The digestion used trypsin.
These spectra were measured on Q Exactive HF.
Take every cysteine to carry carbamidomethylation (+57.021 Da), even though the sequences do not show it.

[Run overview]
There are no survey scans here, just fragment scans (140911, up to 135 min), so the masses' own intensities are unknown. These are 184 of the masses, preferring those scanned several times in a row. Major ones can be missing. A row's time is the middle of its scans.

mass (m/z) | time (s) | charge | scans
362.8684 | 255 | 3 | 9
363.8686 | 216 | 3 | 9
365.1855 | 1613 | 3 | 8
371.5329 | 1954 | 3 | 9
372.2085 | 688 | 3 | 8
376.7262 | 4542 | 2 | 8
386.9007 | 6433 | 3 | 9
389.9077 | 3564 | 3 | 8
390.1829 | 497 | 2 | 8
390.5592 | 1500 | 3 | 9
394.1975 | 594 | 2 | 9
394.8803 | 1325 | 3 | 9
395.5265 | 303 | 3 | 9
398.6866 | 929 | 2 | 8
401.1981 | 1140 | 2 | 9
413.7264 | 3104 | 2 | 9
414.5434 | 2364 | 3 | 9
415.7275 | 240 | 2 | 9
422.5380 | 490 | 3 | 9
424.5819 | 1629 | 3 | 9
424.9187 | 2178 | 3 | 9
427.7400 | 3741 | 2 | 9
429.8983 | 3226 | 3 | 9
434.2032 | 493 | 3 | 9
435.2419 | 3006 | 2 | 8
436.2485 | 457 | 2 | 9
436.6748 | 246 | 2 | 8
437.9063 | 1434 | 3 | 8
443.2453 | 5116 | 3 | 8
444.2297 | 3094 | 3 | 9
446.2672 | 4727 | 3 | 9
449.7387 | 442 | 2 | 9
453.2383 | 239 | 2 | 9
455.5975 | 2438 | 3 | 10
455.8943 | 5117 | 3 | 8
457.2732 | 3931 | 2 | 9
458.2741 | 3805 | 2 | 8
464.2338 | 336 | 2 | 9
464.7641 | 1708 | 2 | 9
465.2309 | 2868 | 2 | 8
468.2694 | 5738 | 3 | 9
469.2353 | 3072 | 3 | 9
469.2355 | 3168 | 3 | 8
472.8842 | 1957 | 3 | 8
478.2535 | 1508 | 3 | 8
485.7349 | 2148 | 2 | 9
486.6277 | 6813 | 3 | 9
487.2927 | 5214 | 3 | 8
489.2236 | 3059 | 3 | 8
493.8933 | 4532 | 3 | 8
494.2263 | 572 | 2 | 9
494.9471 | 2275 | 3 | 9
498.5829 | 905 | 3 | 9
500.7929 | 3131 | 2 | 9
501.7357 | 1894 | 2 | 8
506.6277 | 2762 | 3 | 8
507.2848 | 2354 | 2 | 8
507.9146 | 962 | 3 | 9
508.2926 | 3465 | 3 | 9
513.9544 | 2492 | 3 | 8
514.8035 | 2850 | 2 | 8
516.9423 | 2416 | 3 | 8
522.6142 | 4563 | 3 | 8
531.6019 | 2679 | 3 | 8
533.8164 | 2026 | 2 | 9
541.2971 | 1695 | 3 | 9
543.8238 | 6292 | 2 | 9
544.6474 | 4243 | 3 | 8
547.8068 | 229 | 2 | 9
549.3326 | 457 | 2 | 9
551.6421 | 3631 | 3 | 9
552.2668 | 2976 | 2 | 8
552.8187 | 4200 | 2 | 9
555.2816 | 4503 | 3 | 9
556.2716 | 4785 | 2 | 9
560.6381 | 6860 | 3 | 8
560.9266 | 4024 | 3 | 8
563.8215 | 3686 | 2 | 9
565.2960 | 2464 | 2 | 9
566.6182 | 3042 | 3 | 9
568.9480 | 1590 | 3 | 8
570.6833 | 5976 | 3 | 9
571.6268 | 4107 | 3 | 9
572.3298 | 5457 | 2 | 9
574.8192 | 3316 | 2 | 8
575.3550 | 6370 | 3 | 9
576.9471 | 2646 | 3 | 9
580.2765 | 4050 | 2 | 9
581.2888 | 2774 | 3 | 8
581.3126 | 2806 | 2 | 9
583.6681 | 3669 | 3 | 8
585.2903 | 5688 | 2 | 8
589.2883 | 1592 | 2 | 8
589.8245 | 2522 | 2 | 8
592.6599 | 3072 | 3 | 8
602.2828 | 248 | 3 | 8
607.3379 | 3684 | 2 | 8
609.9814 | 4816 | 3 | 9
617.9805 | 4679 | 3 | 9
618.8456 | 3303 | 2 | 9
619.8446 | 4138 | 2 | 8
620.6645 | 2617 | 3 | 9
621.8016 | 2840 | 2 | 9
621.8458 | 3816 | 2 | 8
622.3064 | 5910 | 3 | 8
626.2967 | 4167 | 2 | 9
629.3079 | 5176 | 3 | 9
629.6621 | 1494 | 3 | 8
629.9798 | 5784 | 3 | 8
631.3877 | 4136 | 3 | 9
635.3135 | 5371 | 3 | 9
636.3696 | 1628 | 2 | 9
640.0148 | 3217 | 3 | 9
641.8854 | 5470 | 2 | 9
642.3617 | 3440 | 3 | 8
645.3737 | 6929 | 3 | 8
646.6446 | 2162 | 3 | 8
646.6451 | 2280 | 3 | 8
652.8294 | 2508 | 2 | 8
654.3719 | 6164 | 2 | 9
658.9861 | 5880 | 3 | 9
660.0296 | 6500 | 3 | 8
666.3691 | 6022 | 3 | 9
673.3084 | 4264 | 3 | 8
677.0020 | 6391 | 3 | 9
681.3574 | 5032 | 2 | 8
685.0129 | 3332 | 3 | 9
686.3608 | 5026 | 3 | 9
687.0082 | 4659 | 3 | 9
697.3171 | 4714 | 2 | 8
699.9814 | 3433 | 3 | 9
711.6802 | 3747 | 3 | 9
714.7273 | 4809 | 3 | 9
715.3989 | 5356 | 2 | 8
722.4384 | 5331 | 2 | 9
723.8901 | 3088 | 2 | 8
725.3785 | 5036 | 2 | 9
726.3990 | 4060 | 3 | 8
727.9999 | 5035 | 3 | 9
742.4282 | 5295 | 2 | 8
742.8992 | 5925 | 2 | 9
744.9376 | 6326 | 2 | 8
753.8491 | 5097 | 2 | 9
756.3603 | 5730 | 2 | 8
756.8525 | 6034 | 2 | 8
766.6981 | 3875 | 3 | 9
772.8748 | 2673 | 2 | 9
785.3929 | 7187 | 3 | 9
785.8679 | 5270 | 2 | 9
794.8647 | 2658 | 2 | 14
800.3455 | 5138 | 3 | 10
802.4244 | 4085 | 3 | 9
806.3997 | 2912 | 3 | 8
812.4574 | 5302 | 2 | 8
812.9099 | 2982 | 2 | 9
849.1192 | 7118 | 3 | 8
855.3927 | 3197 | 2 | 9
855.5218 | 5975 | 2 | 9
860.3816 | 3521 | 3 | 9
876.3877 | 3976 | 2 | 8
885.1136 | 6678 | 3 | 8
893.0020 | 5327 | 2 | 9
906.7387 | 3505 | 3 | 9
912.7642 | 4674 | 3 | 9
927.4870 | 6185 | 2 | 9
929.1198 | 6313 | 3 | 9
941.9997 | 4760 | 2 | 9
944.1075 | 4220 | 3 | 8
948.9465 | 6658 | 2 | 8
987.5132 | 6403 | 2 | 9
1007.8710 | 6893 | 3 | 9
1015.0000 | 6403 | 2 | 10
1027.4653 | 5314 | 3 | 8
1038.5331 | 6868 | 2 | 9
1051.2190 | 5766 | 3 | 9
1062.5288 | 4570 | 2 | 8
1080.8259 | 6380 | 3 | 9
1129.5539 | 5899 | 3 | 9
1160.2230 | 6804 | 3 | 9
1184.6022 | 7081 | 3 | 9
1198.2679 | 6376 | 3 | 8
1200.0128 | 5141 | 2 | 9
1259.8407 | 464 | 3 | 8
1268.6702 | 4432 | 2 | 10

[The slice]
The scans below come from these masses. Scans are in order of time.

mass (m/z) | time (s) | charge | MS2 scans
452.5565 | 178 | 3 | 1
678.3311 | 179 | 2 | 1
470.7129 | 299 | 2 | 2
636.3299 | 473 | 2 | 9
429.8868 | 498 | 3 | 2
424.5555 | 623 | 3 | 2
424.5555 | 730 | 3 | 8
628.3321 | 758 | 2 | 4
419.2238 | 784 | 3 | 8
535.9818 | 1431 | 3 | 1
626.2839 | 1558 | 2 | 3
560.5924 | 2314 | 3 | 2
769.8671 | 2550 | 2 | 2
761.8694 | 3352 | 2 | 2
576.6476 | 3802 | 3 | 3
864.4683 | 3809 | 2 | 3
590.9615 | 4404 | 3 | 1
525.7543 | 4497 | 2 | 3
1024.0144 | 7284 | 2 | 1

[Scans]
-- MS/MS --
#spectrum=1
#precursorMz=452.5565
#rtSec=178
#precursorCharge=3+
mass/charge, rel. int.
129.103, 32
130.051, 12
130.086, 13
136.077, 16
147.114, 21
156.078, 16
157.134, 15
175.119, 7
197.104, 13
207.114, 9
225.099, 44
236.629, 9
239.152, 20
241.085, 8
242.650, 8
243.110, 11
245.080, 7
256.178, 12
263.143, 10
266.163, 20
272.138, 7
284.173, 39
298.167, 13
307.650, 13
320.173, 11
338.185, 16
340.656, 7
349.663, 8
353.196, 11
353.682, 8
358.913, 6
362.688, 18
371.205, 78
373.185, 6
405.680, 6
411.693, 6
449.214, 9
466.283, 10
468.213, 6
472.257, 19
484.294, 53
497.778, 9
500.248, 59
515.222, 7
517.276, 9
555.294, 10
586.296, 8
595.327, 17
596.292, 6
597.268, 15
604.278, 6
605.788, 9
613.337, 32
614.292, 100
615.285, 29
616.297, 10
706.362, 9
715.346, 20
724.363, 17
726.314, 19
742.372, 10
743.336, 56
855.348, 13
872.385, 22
Candidate: unknown

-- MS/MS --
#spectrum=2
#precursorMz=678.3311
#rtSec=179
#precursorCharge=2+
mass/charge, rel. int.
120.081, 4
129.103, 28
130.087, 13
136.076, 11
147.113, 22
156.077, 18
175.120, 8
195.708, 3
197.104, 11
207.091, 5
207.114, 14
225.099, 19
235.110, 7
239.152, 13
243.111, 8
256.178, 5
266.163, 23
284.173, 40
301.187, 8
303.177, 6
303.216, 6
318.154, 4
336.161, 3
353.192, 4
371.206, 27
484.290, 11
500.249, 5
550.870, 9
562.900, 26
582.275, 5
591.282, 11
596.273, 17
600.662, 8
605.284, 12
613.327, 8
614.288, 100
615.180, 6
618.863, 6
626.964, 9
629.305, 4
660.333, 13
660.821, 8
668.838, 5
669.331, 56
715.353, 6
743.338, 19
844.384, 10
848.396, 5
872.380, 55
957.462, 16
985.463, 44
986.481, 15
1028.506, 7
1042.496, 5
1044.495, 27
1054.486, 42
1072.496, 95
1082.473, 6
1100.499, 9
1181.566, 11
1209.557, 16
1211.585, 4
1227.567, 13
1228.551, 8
Candidate: no peptide assigned

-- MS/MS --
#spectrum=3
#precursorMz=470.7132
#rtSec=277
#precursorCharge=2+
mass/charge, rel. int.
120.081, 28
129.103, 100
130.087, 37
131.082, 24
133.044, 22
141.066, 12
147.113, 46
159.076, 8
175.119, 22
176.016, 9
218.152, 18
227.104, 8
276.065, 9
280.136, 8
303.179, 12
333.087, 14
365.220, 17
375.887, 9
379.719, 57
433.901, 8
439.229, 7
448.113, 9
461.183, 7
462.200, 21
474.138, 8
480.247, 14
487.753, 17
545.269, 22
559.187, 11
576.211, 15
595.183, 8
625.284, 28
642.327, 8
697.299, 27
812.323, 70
Candidate: KDGCDFAK
Confidence: high
Interpreted peaks: [(147.113, "y1+"), (218.152, "y2+"), (365.220, "y3+"), (480.247, "y4+"), (697.299, "y6+"), (812.323, "y7+"), (461.183, "b4+"), (576.211, "b5+"), (129.103, "y1-H2O+"), (130.087, "y1-NH3+"), (227.104, "b2-NH3+"), (559.187, "b5-NH3+"), (462.200, "p-NH3++"), (276.065, "int(CD)"), (333.087, "int(DGC)"), (448.113, "int(DGCD)"), (120.081, "immonium F"), (133.044, "immonium C(cam)")]

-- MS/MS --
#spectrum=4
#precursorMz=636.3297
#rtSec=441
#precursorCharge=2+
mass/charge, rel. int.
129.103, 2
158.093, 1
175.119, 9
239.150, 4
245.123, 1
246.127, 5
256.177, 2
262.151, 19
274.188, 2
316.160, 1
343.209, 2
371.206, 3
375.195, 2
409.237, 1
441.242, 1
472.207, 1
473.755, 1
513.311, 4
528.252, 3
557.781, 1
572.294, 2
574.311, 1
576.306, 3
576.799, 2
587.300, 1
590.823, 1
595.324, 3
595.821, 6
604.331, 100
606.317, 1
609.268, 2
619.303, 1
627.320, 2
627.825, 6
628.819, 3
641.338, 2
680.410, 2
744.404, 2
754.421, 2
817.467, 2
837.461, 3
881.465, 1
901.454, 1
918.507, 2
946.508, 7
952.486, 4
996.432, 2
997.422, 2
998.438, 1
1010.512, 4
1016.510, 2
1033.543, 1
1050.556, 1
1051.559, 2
Candidate: VRDM[Oxidation]IIHESR
Confidence: high
Interpreted peaks: [(175.119, "y1+"), (262.151, "y2+"), (528.252, "y4+"), (641.338, "y5+"), (754.421, "y6+"), (901.454, "y7+"), (256.177, "b2+"), (371.206, "b3+"), (744.404, "b6+"), (881.465, "b7+"), (441.242, "b7++"), (1010.512, "b8+"), (158.093, "y1-NH3+"), (245.123, "y2-NH3+"), (837.461, "y7-CH4SO+"), (952.486, "y8-CH4SO+"), (239.150, "b2-NH3+"), (680.410, "b6-CH4SO+"), (817.467, "b7-CH4SO+"), (946.508, "b8-CH4SO+"), (1033.543, "b9-CH4SO+"), (343.209, "a3+"), (604.331, "p-CH4SO++"), (627.320, "p-H2O++")]

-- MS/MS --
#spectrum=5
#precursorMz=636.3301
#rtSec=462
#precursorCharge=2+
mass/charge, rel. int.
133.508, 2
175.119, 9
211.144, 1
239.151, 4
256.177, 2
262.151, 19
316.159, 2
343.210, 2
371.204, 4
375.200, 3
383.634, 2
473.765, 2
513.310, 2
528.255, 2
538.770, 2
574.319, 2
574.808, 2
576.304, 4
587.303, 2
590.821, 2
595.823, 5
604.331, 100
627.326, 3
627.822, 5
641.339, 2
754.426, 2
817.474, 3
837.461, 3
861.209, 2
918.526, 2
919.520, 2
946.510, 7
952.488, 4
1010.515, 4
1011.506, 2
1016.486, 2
Same precursor as scan 4 and at about the same time. Shared peaks include scan 4's b2+, b3+, b8+, y1+, y2+, y4+, y5+ and y6+.
Candidate: VRDM[Oxidation]IIHESR
Confidence: high
Interpreted peaks: [(175.119, "y1+"), (262.151, "y2+"), (528.255, "y4+"), (641.339, "y5+"), (754.426, "y6+"), (1016.486, "y8+"), (256.177, "b2+"), (371.204, "b3+"), (1010.515, "b8+"), (837.461, "y7-CH4SO+"), (952.488, "y8-CH4SO+"), (239.151, "b2-NH3+"), (817.474, "b7-CH4SO+"), (946.510, "b8-CH4SO+"), (343.210, "a3+"), (604.331, "p-CH4SO++"), (627.326, "p-H2O++"), (627.822, "p-NH3++")]

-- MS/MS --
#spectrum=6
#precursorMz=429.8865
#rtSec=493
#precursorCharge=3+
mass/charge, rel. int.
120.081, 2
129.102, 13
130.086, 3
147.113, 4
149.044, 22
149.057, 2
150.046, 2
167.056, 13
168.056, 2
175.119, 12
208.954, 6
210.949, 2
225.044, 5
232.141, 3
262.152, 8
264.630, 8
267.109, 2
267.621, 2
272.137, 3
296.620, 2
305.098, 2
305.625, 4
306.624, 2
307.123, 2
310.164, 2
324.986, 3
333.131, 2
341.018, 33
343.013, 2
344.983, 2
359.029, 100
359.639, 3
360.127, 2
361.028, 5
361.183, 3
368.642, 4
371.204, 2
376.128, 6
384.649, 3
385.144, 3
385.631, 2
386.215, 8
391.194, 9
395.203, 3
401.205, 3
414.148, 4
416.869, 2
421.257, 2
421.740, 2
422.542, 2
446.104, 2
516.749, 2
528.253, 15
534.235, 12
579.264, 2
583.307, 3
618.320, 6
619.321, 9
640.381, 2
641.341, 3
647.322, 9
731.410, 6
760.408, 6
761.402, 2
Against scan 5, the neutral mass is about 15.99 Da heavier. Shared peaks include scan 5's b3+, y1+, y2+, y4+ and y5+.
Candidate: VRDM[Dioxidation]IIHESR
Confidence: fairly high
Interpreted peaks: [(175.119, "y1+"), (262.152, "y2+"), (391.194, "y3+"), (528.253, "y4+"), (264.630, "y4++"), (641.341, "y5+"), (516.749, "y8++"), (371.204, "b3+"), (534.235, "b4+"), (267.621, "b4++"), (647.322, "b5+"), (760.408, "b6+"), (120.081, "b2-NH3++"), (619.321, "a5+")]

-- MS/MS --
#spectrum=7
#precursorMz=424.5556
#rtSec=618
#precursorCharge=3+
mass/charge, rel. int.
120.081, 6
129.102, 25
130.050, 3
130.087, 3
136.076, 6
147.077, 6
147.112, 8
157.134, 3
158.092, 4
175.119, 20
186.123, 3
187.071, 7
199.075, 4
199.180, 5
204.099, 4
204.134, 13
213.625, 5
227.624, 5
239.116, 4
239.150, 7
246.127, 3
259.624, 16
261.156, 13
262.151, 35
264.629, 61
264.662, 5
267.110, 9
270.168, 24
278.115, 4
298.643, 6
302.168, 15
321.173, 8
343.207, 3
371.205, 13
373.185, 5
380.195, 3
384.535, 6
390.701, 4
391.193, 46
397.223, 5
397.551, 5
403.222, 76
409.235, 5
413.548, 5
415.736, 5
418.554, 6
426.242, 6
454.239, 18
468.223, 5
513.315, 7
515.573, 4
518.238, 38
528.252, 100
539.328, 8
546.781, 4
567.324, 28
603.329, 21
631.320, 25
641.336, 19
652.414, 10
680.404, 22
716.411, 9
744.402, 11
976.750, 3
Same neutral mass as scan 4, in a different charge state, but 3 min later. Recurring here: scan 4's b3+, b6+, y1+, y2+, y4+ and y5+.
Candidate: VRDM[Oxidation]IIHESR
Confidence: high
Interpreted peaks: [(175.119, "y1+"), (262.151, "y2+"), (391.193, "y3+"), (528.252, "y4+"), (264.629, "y4++"), (641.336, "y5+"), (321.173, "y5++"), (371.205, "b3+"), (518.238, "b4+"), (259.624, "b4++"), (631.320, "b5+"), (744.402, "b6+"), (158.092, "y1-NH3+"), (373.185, "y3-H2O+"), (239.150, "b2-NH3+"), (454.239, "b4-CH4SO+"), (567.324, "b5-CH4SO+"), (680.404, "b6-CH4SO+"), (343.207, "a3+"), (603.329, "a5+"), (716.411, "a6+"), (403.222, "p-CH4SO+++"), (418.554, "p-H2O+++"), (267.110, "int(HE)"), (380.195, "int(IHE)")]

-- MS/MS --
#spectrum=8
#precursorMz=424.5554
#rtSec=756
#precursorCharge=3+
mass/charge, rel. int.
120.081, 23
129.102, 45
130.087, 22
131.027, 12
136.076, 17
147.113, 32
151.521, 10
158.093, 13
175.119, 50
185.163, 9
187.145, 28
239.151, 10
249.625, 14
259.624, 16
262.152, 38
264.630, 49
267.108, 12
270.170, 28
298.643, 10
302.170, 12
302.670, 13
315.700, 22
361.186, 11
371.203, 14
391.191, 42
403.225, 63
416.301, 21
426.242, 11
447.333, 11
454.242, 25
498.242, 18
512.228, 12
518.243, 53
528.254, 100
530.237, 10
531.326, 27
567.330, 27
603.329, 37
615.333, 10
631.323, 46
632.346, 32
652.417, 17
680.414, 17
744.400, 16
The same neutral mass as scan 4, at another charge, but 5 min later. Recurring here: that scan's b3+, b6+, y1+, y2+ and y4+.
Candidate: VRDM[Oxidation]IIHESR
Confidence: high
Interpreted peaks: [(175.119, "y1+"), (262.152, "y2+"), (391.191, "y3+"), (528.254, "y4+"), (264.630, "y4++"), (371.203, "b3+"), (518.243, "b4+"), (259.624, "b4++"), (631.323, "b5+"), (744.400, "b6+"), (158.093, "y1-NH3+"), (239.151, "b2-NH3+"), (454.242, "b4-CH4SO+"), (567.330, "b5-CH4SO+"), (680.414, "b6-CH4SO+"), (603.329, "a5+"), (403.225, "p-CH4SO+++"), (267.108, "int(HE)")]

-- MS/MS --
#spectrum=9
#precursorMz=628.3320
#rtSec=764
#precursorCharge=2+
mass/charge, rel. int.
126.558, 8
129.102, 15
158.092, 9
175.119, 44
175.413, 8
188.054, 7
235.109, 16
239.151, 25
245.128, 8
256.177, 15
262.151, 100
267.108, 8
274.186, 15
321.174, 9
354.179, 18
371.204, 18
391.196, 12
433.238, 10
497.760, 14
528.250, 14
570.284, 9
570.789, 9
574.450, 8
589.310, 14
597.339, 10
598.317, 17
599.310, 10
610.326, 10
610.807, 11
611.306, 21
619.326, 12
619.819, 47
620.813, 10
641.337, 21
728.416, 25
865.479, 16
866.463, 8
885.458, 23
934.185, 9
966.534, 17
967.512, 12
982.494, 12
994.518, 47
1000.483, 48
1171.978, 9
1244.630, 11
Compared with scan 8, the neutral mass is about 15.99 Da lighter. Shared peaks include scan 8's b3+, y1+, y2+, y3+ and y4+. Shifted by that mass: that scan's b6+ to 728.416.
Candidate: VRDMIIHESR
Confidence: high
Interpreted peaks: [(175.119, "y1+"), (262.151, "y2+"), (391.196, "y3+"), (528.250, "y4+"), (641.337, "y5+"), (321.174, "y5++"), (885.458, "y7+"), (1000.483, "y8+"), (256.177, "b2+"), (371.204, "b3+"), (728.416, "b6+"), (865.479, "b7+"), (433.238, "b7++"), (994.518, "b8+"), (497.760, "b8++"), (158.092, "y1-NH3+"), (245.128, "y2-NH3+"), (982.494, "y8-H2O+"), (570.284, "y9-NH3++"), (239.151, "b2-NH3+"), (354.179, "b3-NH3+"), (619.326, "p-H2O++"), (619.819, "p-NH3++"), (267.108, "int(HE)"), (570.789, "y9-NH3++ iso1")]

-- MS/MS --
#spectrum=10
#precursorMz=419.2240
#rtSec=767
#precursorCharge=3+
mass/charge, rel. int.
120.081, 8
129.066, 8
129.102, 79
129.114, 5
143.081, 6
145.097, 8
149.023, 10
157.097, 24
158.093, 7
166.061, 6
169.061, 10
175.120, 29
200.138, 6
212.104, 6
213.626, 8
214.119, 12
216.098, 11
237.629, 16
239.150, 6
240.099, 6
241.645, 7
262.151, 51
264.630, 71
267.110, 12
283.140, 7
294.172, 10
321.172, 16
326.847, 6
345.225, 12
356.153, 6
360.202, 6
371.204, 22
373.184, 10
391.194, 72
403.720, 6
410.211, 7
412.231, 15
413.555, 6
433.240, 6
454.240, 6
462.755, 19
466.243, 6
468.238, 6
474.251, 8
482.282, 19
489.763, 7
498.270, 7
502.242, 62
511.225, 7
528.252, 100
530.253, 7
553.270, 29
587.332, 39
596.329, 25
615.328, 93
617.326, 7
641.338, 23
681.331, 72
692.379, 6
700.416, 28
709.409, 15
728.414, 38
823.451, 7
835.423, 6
The same neutral mass as scan 9, in a different charge state and at about the same time. Shared peaks include scan 9's b6+, b7++, y1+, y2+, y3+, y4+, y5+ and y5++.
Candidate: VRDMIIHESR
Confidence: high
Interpreted peaks: [(175.120, "y1+"), (262.151, "y2+"), (391.194, "y3+"), (528.252, "y4+"), (264.630, "y4++"), (641.338, "y5+"), (321.172, "y5++"), (371.204, "b3+"), (502.242, "b4+"), (615.328, "b5+"), (728.414, "b6+"), (433.240, "b7++"), (158.093, "y1-NH3+"), (373.184, "y3-H2O+"), (511.225, "y4-NH3+"), (239.150, "b2-NH3+"), (474.251, "a4+"), (587.332, "a5+"), (700.416, "a6+"), (267.110, "int(HE)"), (129.114, "immonium R")]
Probably mixed in: EGAATNLNHGLR, 3+, precursor 418.22. Ions: y3+ 345.225, y4+ 482.282, y5+ 596.329, y6+ 709.409, y7+ 823.451

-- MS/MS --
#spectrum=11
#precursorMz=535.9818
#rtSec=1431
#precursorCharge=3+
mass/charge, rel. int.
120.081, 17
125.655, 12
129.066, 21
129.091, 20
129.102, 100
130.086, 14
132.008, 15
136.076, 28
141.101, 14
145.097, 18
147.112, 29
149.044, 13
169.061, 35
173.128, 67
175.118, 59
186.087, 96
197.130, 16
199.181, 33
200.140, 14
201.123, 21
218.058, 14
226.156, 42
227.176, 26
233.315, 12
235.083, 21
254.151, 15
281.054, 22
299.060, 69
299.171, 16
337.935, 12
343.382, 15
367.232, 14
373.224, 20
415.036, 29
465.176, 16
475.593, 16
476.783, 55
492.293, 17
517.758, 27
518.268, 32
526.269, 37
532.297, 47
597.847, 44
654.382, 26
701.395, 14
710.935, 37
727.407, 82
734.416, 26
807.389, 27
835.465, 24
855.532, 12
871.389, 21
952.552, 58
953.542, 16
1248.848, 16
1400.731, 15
Candidate: GQLLIEPKPKEPTR
Confidence: high
Interpreted peaks: [(175.118, "y1+"), (373.224, "y3+"), (727.407, "y6+"), (952.552, "y8+"), (476.783, "y8++"), (597.847, "y10++"), (710.935, "y12++"), (186.087, "b2+"), (299.171, "b3+"), (654.382, "b6+"), (532.297, "y9-H2O++"), (169.061, "b2-NH3+"), (734.416, "b7-NH3+")]

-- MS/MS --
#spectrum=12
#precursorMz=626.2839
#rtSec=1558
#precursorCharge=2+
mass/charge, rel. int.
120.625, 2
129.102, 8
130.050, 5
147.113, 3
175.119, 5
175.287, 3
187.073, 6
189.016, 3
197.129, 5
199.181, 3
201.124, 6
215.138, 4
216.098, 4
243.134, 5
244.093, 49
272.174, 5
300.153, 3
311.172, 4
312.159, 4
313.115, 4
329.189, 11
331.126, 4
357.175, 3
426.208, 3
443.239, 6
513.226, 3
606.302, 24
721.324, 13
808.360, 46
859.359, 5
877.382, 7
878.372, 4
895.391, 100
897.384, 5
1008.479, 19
Candidate: GGELSSDYNGPR
Confidence: high
Interpreted peaks: [(175.119, "y1+"), (272.174, "y2+"), (329.189, "y3+"), (443.239, "y4+"), (606.302, "y5+"), (721.324, "y6+"), (808.360, "y7+"), (895.391, "y8+"), (1008.479, "y9+"), (244.093, "b3+"), (357.175, "b4+"), (426.208, "y4-NH3+"), (877.382, "y8-H2O+"), (878.372, "y8-NH3+"), (513.226, "b6-H2O+"), (216.098, "a3+"), (187.073, "int(GE)"), (201.124, "int(LS)"), (215.138, "int(EL-CO)"), (243.134, "int(EL)"), (300.153, "int(GEL)")]

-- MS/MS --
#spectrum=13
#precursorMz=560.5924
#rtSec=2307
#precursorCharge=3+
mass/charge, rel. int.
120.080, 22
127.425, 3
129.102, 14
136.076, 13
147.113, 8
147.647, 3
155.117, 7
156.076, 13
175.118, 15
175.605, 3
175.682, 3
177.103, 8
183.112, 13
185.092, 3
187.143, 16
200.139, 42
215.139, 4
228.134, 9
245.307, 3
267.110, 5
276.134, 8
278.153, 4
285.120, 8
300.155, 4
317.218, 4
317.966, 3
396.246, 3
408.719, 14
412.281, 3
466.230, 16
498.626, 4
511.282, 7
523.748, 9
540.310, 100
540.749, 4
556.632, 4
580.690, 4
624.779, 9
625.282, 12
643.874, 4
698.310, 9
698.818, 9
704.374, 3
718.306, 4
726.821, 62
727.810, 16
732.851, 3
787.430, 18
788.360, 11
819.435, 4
Candidate: NLGFSDDDREENIR
Confidence: high
Interpreted peaks: [(175.118, "y1+"), (408.719, "y6++"), (466.230, "y7++"), (523.748, "y8++"), (624.779, "y10++"), (698.310, "y11++"), (726.821, "y12++"), (228.134, "b2+"), (718.306, "y12-NH3++"), (200.139, "a2+"), (120.080, "immonium F"), (625.282, "y10++ iso1"), (698.818, "y11++ iso1")]

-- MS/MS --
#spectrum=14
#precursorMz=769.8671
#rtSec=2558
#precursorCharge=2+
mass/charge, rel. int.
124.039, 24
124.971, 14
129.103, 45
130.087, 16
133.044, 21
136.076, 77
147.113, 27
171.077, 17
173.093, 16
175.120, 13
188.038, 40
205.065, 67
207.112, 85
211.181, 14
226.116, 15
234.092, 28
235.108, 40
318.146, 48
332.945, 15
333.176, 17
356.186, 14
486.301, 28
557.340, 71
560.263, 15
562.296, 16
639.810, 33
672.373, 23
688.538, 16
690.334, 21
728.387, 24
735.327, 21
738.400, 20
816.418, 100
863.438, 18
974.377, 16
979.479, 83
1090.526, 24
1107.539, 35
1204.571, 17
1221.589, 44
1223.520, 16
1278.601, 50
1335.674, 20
Candidate: GM[Oxidation]INQYSGDAPTLR
Confidence: high
Interpreted peaks: [(175.120, "y1+"), (486.301, "y4+"), (557.340, "y5+"), (672.373, "y6+"), (816.418, "y8+"), (979.479, "y9+"), (1107.539, "y10+"), (1221.589, "y11+"), (205.065, "b2+"), (318.146, "b3+"), (356.186, "y7-H2O++"), (1090.526, "y10-NH3+"), (1204.571, "y11-NH3+"), (136.076, "immonium Y")]

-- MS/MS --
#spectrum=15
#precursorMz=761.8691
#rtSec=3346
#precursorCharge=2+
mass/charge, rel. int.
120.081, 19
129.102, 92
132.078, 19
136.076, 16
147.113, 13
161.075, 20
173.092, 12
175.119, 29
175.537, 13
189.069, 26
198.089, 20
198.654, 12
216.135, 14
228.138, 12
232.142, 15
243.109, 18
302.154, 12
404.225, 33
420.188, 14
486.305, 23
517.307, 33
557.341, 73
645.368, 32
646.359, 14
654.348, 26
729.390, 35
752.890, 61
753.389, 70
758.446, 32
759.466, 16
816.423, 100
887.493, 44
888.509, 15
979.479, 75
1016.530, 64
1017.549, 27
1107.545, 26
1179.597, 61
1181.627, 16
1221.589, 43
Compared with scan 14, the neutral mass is about 16.00 Da lighter. Recurring here: scan 14's y1+, y4+, y5+, y8+, y9+, y10+ and y11+. Moved by the same mass: that scan's b2+ to 189.069, b3+ to 302.154.
Candidate: GMINQYSGDAPTLR
Confidence: high
Interpreted peaks: [(175.119, "y1+"), (486.305, "y4+"), (557.341, "y5+"), (729.390, "y7+"), (816.423, "y8+"), (979.479, "y9+"), (1107.545, "y10+"), (1221.589, "y11+"), (189.069, "b2+"), (302.154, "b3+"), (161.075, "a2+"), (136.076, "immonium Y")]

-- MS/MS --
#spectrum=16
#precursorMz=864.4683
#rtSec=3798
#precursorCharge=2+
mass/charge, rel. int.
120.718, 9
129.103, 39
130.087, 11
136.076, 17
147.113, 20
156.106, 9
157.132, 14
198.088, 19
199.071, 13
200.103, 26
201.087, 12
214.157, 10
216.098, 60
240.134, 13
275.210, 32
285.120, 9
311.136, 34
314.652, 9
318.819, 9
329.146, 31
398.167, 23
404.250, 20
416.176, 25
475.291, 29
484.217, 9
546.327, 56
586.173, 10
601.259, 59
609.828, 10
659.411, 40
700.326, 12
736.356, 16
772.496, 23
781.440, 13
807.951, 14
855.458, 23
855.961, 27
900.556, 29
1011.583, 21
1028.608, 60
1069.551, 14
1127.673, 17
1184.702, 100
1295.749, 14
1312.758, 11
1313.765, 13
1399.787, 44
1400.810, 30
Candidate: [Acetyl]-ASQSQGVQQLLAAEKK
Confidence: high
Interpreted peaks: [(147.113, "y1+"), (275.210, "y2+"), (404.250, "y3+"), (475.291, "y4+"), (546.327, "y5+"), (659.411, "y6+"), (772.496, "y7+"), (900.556, "y8+"), (1028.608, "y9+"), (1127.673, "y10+"), (1184.702, "y11+"), (1312.758, "y12+"), (1399.787, "y13+"), (807.951, "y15++"), (201.087, "b2+"), (329.146, "b3+"), (416.176, "b4+"), (601.259, "b6+"), (700.326, "b7+"), (129.103, "y1-H2O+"), (130.087, "y1-NH3+"), (1011.583, "y9-NH3+"), (1295.749, "y12-NH3+"), (311.136, "b3-H2O+"), (398.167, "b4-H2O+"), (855.458, "p-H2O++"), (855.961, "p-NH3++"), (198.088, "int(SQ-H2O)"), (216.098, "int(SQ)"), (1313.765, "y12+ iso1")]

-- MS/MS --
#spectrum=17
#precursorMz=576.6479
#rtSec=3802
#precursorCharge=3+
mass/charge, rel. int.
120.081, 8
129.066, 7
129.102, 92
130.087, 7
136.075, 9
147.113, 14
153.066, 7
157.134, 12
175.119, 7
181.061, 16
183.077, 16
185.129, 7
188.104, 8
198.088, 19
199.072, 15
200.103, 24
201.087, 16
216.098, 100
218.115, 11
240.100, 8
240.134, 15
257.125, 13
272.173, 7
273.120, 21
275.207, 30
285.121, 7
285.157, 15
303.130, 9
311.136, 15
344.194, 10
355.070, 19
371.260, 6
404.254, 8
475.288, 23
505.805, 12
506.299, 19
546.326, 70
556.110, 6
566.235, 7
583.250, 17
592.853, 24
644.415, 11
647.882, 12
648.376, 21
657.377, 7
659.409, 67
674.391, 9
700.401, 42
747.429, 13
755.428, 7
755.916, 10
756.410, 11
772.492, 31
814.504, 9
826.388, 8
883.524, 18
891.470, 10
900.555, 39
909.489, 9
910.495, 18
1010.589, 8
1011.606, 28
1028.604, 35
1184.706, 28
The same neutral mass as scan 16, in a different charge state and at about the same time. Recurring here: that scan's y3+, y4+, y5+, y6+, y7+, y8+, y9+ and y11+.
Candidate: [Acetyl]-ASQSQGVQQLLAAEKK
Confidence: high
Interpreted peaks: [(147.113, "y1+"), (275.207, "y2+"), (404.254, "y3+"), (475.288, "y4+"), (546.326, "y5+"), (659.409, "y6+"), (772.492, "y7+"), (900.555, "y8+"), (1028.604, "y9+"), (1184.706, "y11+"), (592.853, "y11++"), (700.401, "y13++"), (201.087, "b2+"), (129.102, "y1-H2O+"), (130.087, "y1-NH3+"), (883.524, "y8-NH3+"), (1010.589, "y9-H2O+"), (505.805, "y9-H2O++"), (506.299, "y9-NH3++"), (647.882, "y12-H2O++"), (648.376, "y12-NH3++"), (755.428, "y14-H2O++"), (755.916, "y14-NH3++"), (183.077, "b2-H2O+"), (311.136, "b3-H2O+"), (583.250, "b6-H2O+"), (157.134, "int(LA-CO)"), (185.129, "int(LA)"), (188.104, "int(SQ-CO)"), (198.088, "int(SQ-H2O)"), (216.098, "int(SQ)"), (257.125, "int(QQ)"), (273.120, "int(SQG)"), (285.121, "int(SQS-H2O)"), (285.157, "int(QGV)"), (303.130, "int(SQS)"), (756.410, "y14-NH3++ iso1")]

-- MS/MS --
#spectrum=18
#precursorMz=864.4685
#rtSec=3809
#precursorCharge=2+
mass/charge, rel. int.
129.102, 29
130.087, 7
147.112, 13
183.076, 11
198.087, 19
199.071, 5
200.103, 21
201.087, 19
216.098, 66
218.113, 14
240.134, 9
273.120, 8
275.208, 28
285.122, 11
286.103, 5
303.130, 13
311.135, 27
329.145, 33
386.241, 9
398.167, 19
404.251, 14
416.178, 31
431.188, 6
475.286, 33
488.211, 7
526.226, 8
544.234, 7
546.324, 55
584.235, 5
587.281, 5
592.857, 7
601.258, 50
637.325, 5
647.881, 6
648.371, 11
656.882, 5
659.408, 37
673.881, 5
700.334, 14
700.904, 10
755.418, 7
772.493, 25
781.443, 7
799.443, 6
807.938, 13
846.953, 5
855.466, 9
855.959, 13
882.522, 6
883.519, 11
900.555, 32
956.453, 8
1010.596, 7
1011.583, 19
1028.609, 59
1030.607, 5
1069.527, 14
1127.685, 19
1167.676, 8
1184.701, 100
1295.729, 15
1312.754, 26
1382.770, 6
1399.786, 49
Same precursor as scan 16 and at about the same time. The peaks in common include scan 16's y7+, y8+, y9+, y10+, y11+, y12+, y13+ and y15++.
Candidate: [Acetyl]-ASQSQGVQQLLAAEKK
Confidence: high
Interpreted peaks: [(147.112, "y1+"), (275.208, "y2+"), (404.251, "y3+"), (475.286, "y4+"), (546.324, "y5+"), (659.408, "y6+"), (772.493, "y7+"), (900.555, "y8+"), (1028.609, "y9+"), (1127.685, "y10+"), (1184.701, "y11+"), (592.857, "y11++"), (1312.754, "y12+"), (656.882, "y12++"), (1399.786, "y13+"), (807.938, "y15++"), (201.087, "b2+"), (329.145, "b3+"), (416.178, "b4+"), (544.234, "b5+"), (601.258, "b6+"), (1069.527, "b10+"), (129.102, "y1-H2O+"), (130.087, "y1-NH3+"), (386.241, "y3-H2O+"), (883.519, "y8-NH3+"), (1010.596, "y9-H2O+"), (1011.583, "y9-NH3+"), (1167.676, "y11-NH3+"), (1295.729, "y12-NH3+"), (647.881, "y12-H2O++"), (648.371, "y12-NH3++"), (1382.770, "y13-NH3+"), (755.418, "y14-H2O++"), (183.076, "b2-H2O+"), (311.135, "b3-H2O+"), (398.167, "b4-H2O+"), (526.226, "b5-H2O+"), (584.235, "b6-NH3+"), (855.466, "p-H2O++"), (855.959, "p-NH3++"), (198.087, "int(SQ-H2O)"), (216.098, "int(SQ)"), (273.120, "int(SQG)"), (285.122, "int(SQS-H2O)"), (303.130, "int(SQS)"), (431.188, "int(SQSQ)")]

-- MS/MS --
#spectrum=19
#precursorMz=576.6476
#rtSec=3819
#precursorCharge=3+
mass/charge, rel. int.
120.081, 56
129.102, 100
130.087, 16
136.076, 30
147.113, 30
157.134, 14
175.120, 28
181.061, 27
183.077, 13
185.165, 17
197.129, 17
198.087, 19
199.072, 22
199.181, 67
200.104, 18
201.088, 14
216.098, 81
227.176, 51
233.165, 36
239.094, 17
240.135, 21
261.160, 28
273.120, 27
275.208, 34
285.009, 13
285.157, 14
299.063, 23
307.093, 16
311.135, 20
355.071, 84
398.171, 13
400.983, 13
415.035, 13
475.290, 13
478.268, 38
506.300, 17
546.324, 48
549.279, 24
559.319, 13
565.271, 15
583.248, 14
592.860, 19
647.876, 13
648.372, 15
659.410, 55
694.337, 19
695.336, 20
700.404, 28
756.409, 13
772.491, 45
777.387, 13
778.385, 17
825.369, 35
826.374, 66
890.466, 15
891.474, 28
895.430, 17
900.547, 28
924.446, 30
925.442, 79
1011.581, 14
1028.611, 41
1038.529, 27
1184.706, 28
Same precursor as scan 17 and at about the same time. Shared peaks include that scan's y5+, y6+, y7+, y8+, y9+, y11+, y11++ and y13++.
Candidate: [Acetyl]-ASQSQGVQQLLAAEKK
Confidence: high
Interpreted peaks: [(147.113, "y1+"), (275.208, "y2+"), (475.290, "y4+"), (546.324, "y5+"), (659.410, "y6+"), (772.491, "y7+"), (900.547, "y8+"), (1028.611, "y9+"), (1184.706, "y11+"), (592.860, "y11++"), (700.404, "y13++"), (201.088, "b2+"), (129.102, "y1-H2O+"), (130.087, "y1-NH3+"), (1011.581, "y9-NH3+"), (506.300, "y9-NH3++"), (647.876, "y12-H2O++"), (648.372, "y12-NH3++"), (183.077, "b2-H2O+"), (311.135, "b3-H2O+"), (398.171, "b4-H2O+"), (583.248, "b6-H2O+"), (273.120, "int(SQG)"), (285.157, "int(QGV)")]

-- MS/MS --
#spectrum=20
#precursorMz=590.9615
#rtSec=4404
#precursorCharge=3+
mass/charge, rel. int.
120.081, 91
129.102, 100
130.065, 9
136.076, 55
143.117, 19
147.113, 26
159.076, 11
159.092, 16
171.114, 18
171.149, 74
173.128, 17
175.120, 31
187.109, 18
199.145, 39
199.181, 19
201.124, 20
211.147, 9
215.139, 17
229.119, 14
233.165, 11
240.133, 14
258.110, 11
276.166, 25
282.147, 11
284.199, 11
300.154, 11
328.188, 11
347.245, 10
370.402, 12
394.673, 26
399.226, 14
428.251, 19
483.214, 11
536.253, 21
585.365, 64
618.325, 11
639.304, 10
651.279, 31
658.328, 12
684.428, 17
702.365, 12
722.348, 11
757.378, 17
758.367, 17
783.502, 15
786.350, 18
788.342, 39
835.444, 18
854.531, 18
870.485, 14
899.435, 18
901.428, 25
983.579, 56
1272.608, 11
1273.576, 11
Candidate: KQELEEILHDMETR
Confidence: high
Interpreted peaks: [(175.120, "y1+"), (276.166, "y2+"), (536.253, "y4+"), (651.279, "y5+"), (788.342, "y6+"), (394.673, "y6++"), (901.428, "y7+"), (1272.608, "y10+"), (757.378, "b6+"), (618.325, "b10++"), (240.133, "b2-NH3+"), (120.081, "b2-H2O++")]

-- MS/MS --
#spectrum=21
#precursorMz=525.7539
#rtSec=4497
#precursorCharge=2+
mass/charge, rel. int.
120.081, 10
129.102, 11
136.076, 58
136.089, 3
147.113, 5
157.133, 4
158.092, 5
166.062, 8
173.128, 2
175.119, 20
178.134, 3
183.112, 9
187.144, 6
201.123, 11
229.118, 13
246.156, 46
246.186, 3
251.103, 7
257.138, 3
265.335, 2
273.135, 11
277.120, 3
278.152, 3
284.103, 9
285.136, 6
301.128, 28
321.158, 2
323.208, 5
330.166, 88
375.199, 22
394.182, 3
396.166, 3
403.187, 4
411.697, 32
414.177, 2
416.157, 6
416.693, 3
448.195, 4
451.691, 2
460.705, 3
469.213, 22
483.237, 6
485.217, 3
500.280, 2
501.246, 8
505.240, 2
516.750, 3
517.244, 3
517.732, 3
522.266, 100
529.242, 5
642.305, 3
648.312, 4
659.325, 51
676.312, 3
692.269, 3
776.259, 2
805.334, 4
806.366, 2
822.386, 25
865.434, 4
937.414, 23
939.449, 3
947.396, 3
Candidate: IDYHFEAR
Confidence: high
Interpreted peaks: [(175.119, "y1+"), (246.156, "y2+"), (375.199, "y3+"), (522.266, "y4+"), (659.325, "y5+"), (330.166, "y5++"), (822.386, "y6+"), (411.697, "y6++"), (937.414, "y7+"), (469.213, "y7++"), (229.118, "b2+"), (529.242, "b4+"), (676.312, "b5+"), (158.092, "y1-NH3+"), (505.240, "y4-NH3+"), (642.305, "y5-NH3+"), (321.158, "y5-H2O++"), (201.123, "a2+"), (501.246, "a4+"), (648.312, "a5+"), (516.750, "p-H2O++"), (517.244, "p-NH3++"), (257.138, "int(HF-CO)"), (273.135, "int(YH-CO)"), (277.120, "int(FE)"), (285.136, "int(HF)"), (301.128, "int(YH)"), (396.166, "int(HFE-H2O)"), (414.177, "int(HFE)"), (416.157, "int(DYH)"), (448.195, "int(YHF)"), (485.217, "int(HFEA)"), (120.081, "immonium F"), (136.076, "immonium Y")]

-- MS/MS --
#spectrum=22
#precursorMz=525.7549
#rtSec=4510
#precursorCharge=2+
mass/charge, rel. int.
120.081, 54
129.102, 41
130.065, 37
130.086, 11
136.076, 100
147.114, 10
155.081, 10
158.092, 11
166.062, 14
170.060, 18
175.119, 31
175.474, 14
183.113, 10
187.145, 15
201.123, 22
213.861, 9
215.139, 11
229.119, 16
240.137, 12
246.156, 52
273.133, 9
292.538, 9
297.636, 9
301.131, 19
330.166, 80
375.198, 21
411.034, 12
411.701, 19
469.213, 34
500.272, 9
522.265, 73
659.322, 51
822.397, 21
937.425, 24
The same precursor as scan 21 and at about the same time. Shared peaks include scan 21's y3+, y4+, y5+, y5++, y6+, y6++, y7+ and y7++.
Candidate: IDYHFEAR
Confidence: high
Interpreted peaks: [(175.119, "y1+"), (246.156, "y2+"), (375.198, "y3+"), (522.265, "y4+"), (659.322, "y5+"), (330.166, "y5++"), (822.397, "y6+"), (411.701, "y6++"), (937.425, "y7+"), (469.213, "y7++"), (229.119, "b2+"), (158.092, "y1-NH3+"), (201.123, "a2+"), (273.133, "int(YH-CO)"), (301.131, "int(YH)"), (120.081, "immonium F"), (136.076, "immonium Y")]

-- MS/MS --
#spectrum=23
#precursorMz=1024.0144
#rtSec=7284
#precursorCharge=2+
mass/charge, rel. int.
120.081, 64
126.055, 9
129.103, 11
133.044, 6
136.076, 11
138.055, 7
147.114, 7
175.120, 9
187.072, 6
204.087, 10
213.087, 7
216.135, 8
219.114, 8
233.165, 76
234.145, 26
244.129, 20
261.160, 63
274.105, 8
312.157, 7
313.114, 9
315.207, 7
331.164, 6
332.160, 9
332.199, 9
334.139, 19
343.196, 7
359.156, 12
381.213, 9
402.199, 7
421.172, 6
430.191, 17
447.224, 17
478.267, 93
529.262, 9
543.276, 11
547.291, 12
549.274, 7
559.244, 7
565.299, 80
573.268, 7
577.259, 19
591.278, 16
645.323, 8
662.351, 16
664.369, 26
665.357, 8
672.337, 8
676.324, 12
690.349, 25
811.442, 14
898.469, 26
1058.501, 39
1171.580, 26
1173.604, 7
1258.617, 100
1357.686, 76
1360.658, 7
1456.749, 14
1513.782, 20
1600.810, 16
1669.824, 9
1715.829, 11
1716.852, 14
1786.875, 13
Candidate: no reliable match

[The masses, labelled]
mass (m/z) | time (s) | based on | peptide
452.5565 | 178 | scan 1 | unassigned
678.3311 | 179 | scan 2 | unassigned
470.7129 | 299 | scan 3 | KDGCDFAK
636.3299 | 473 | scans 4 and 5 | VRDM[Oxidation]IIHESR
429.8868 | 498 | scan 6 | VRDM[Dioxidation]IIHESR
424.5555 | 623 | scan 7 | VRDM[Oxidation]IIHESR
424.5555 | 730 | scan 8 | VRDM[Oxidation]IIHESR
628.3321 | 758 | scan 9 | VRDMIIHESR
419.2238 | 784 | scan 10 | VRDMIIHESR
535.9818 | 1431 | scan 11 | GQLLIEPKPKEPTR
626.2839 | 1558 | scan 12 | GGELSSDYNGPR
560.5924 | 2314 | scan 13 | NLGFSDDDREENIR
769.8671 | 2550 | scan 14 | GM[Oxidation]INQYSGDAPTLR
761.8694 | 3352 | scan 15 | GMINQYSGDAPTLR
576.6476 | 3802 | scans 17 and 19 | [Acetyl]-ASQSQGVQQLLAAEKK
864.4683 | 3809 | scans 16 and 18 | [Acetyl]-ASQSQGVQQLLAAEKK
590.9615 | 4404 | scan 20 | KQELEEILHDMETR
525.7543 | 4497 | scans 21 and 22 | IDYHFEAR
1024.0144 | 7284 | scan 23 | unassigned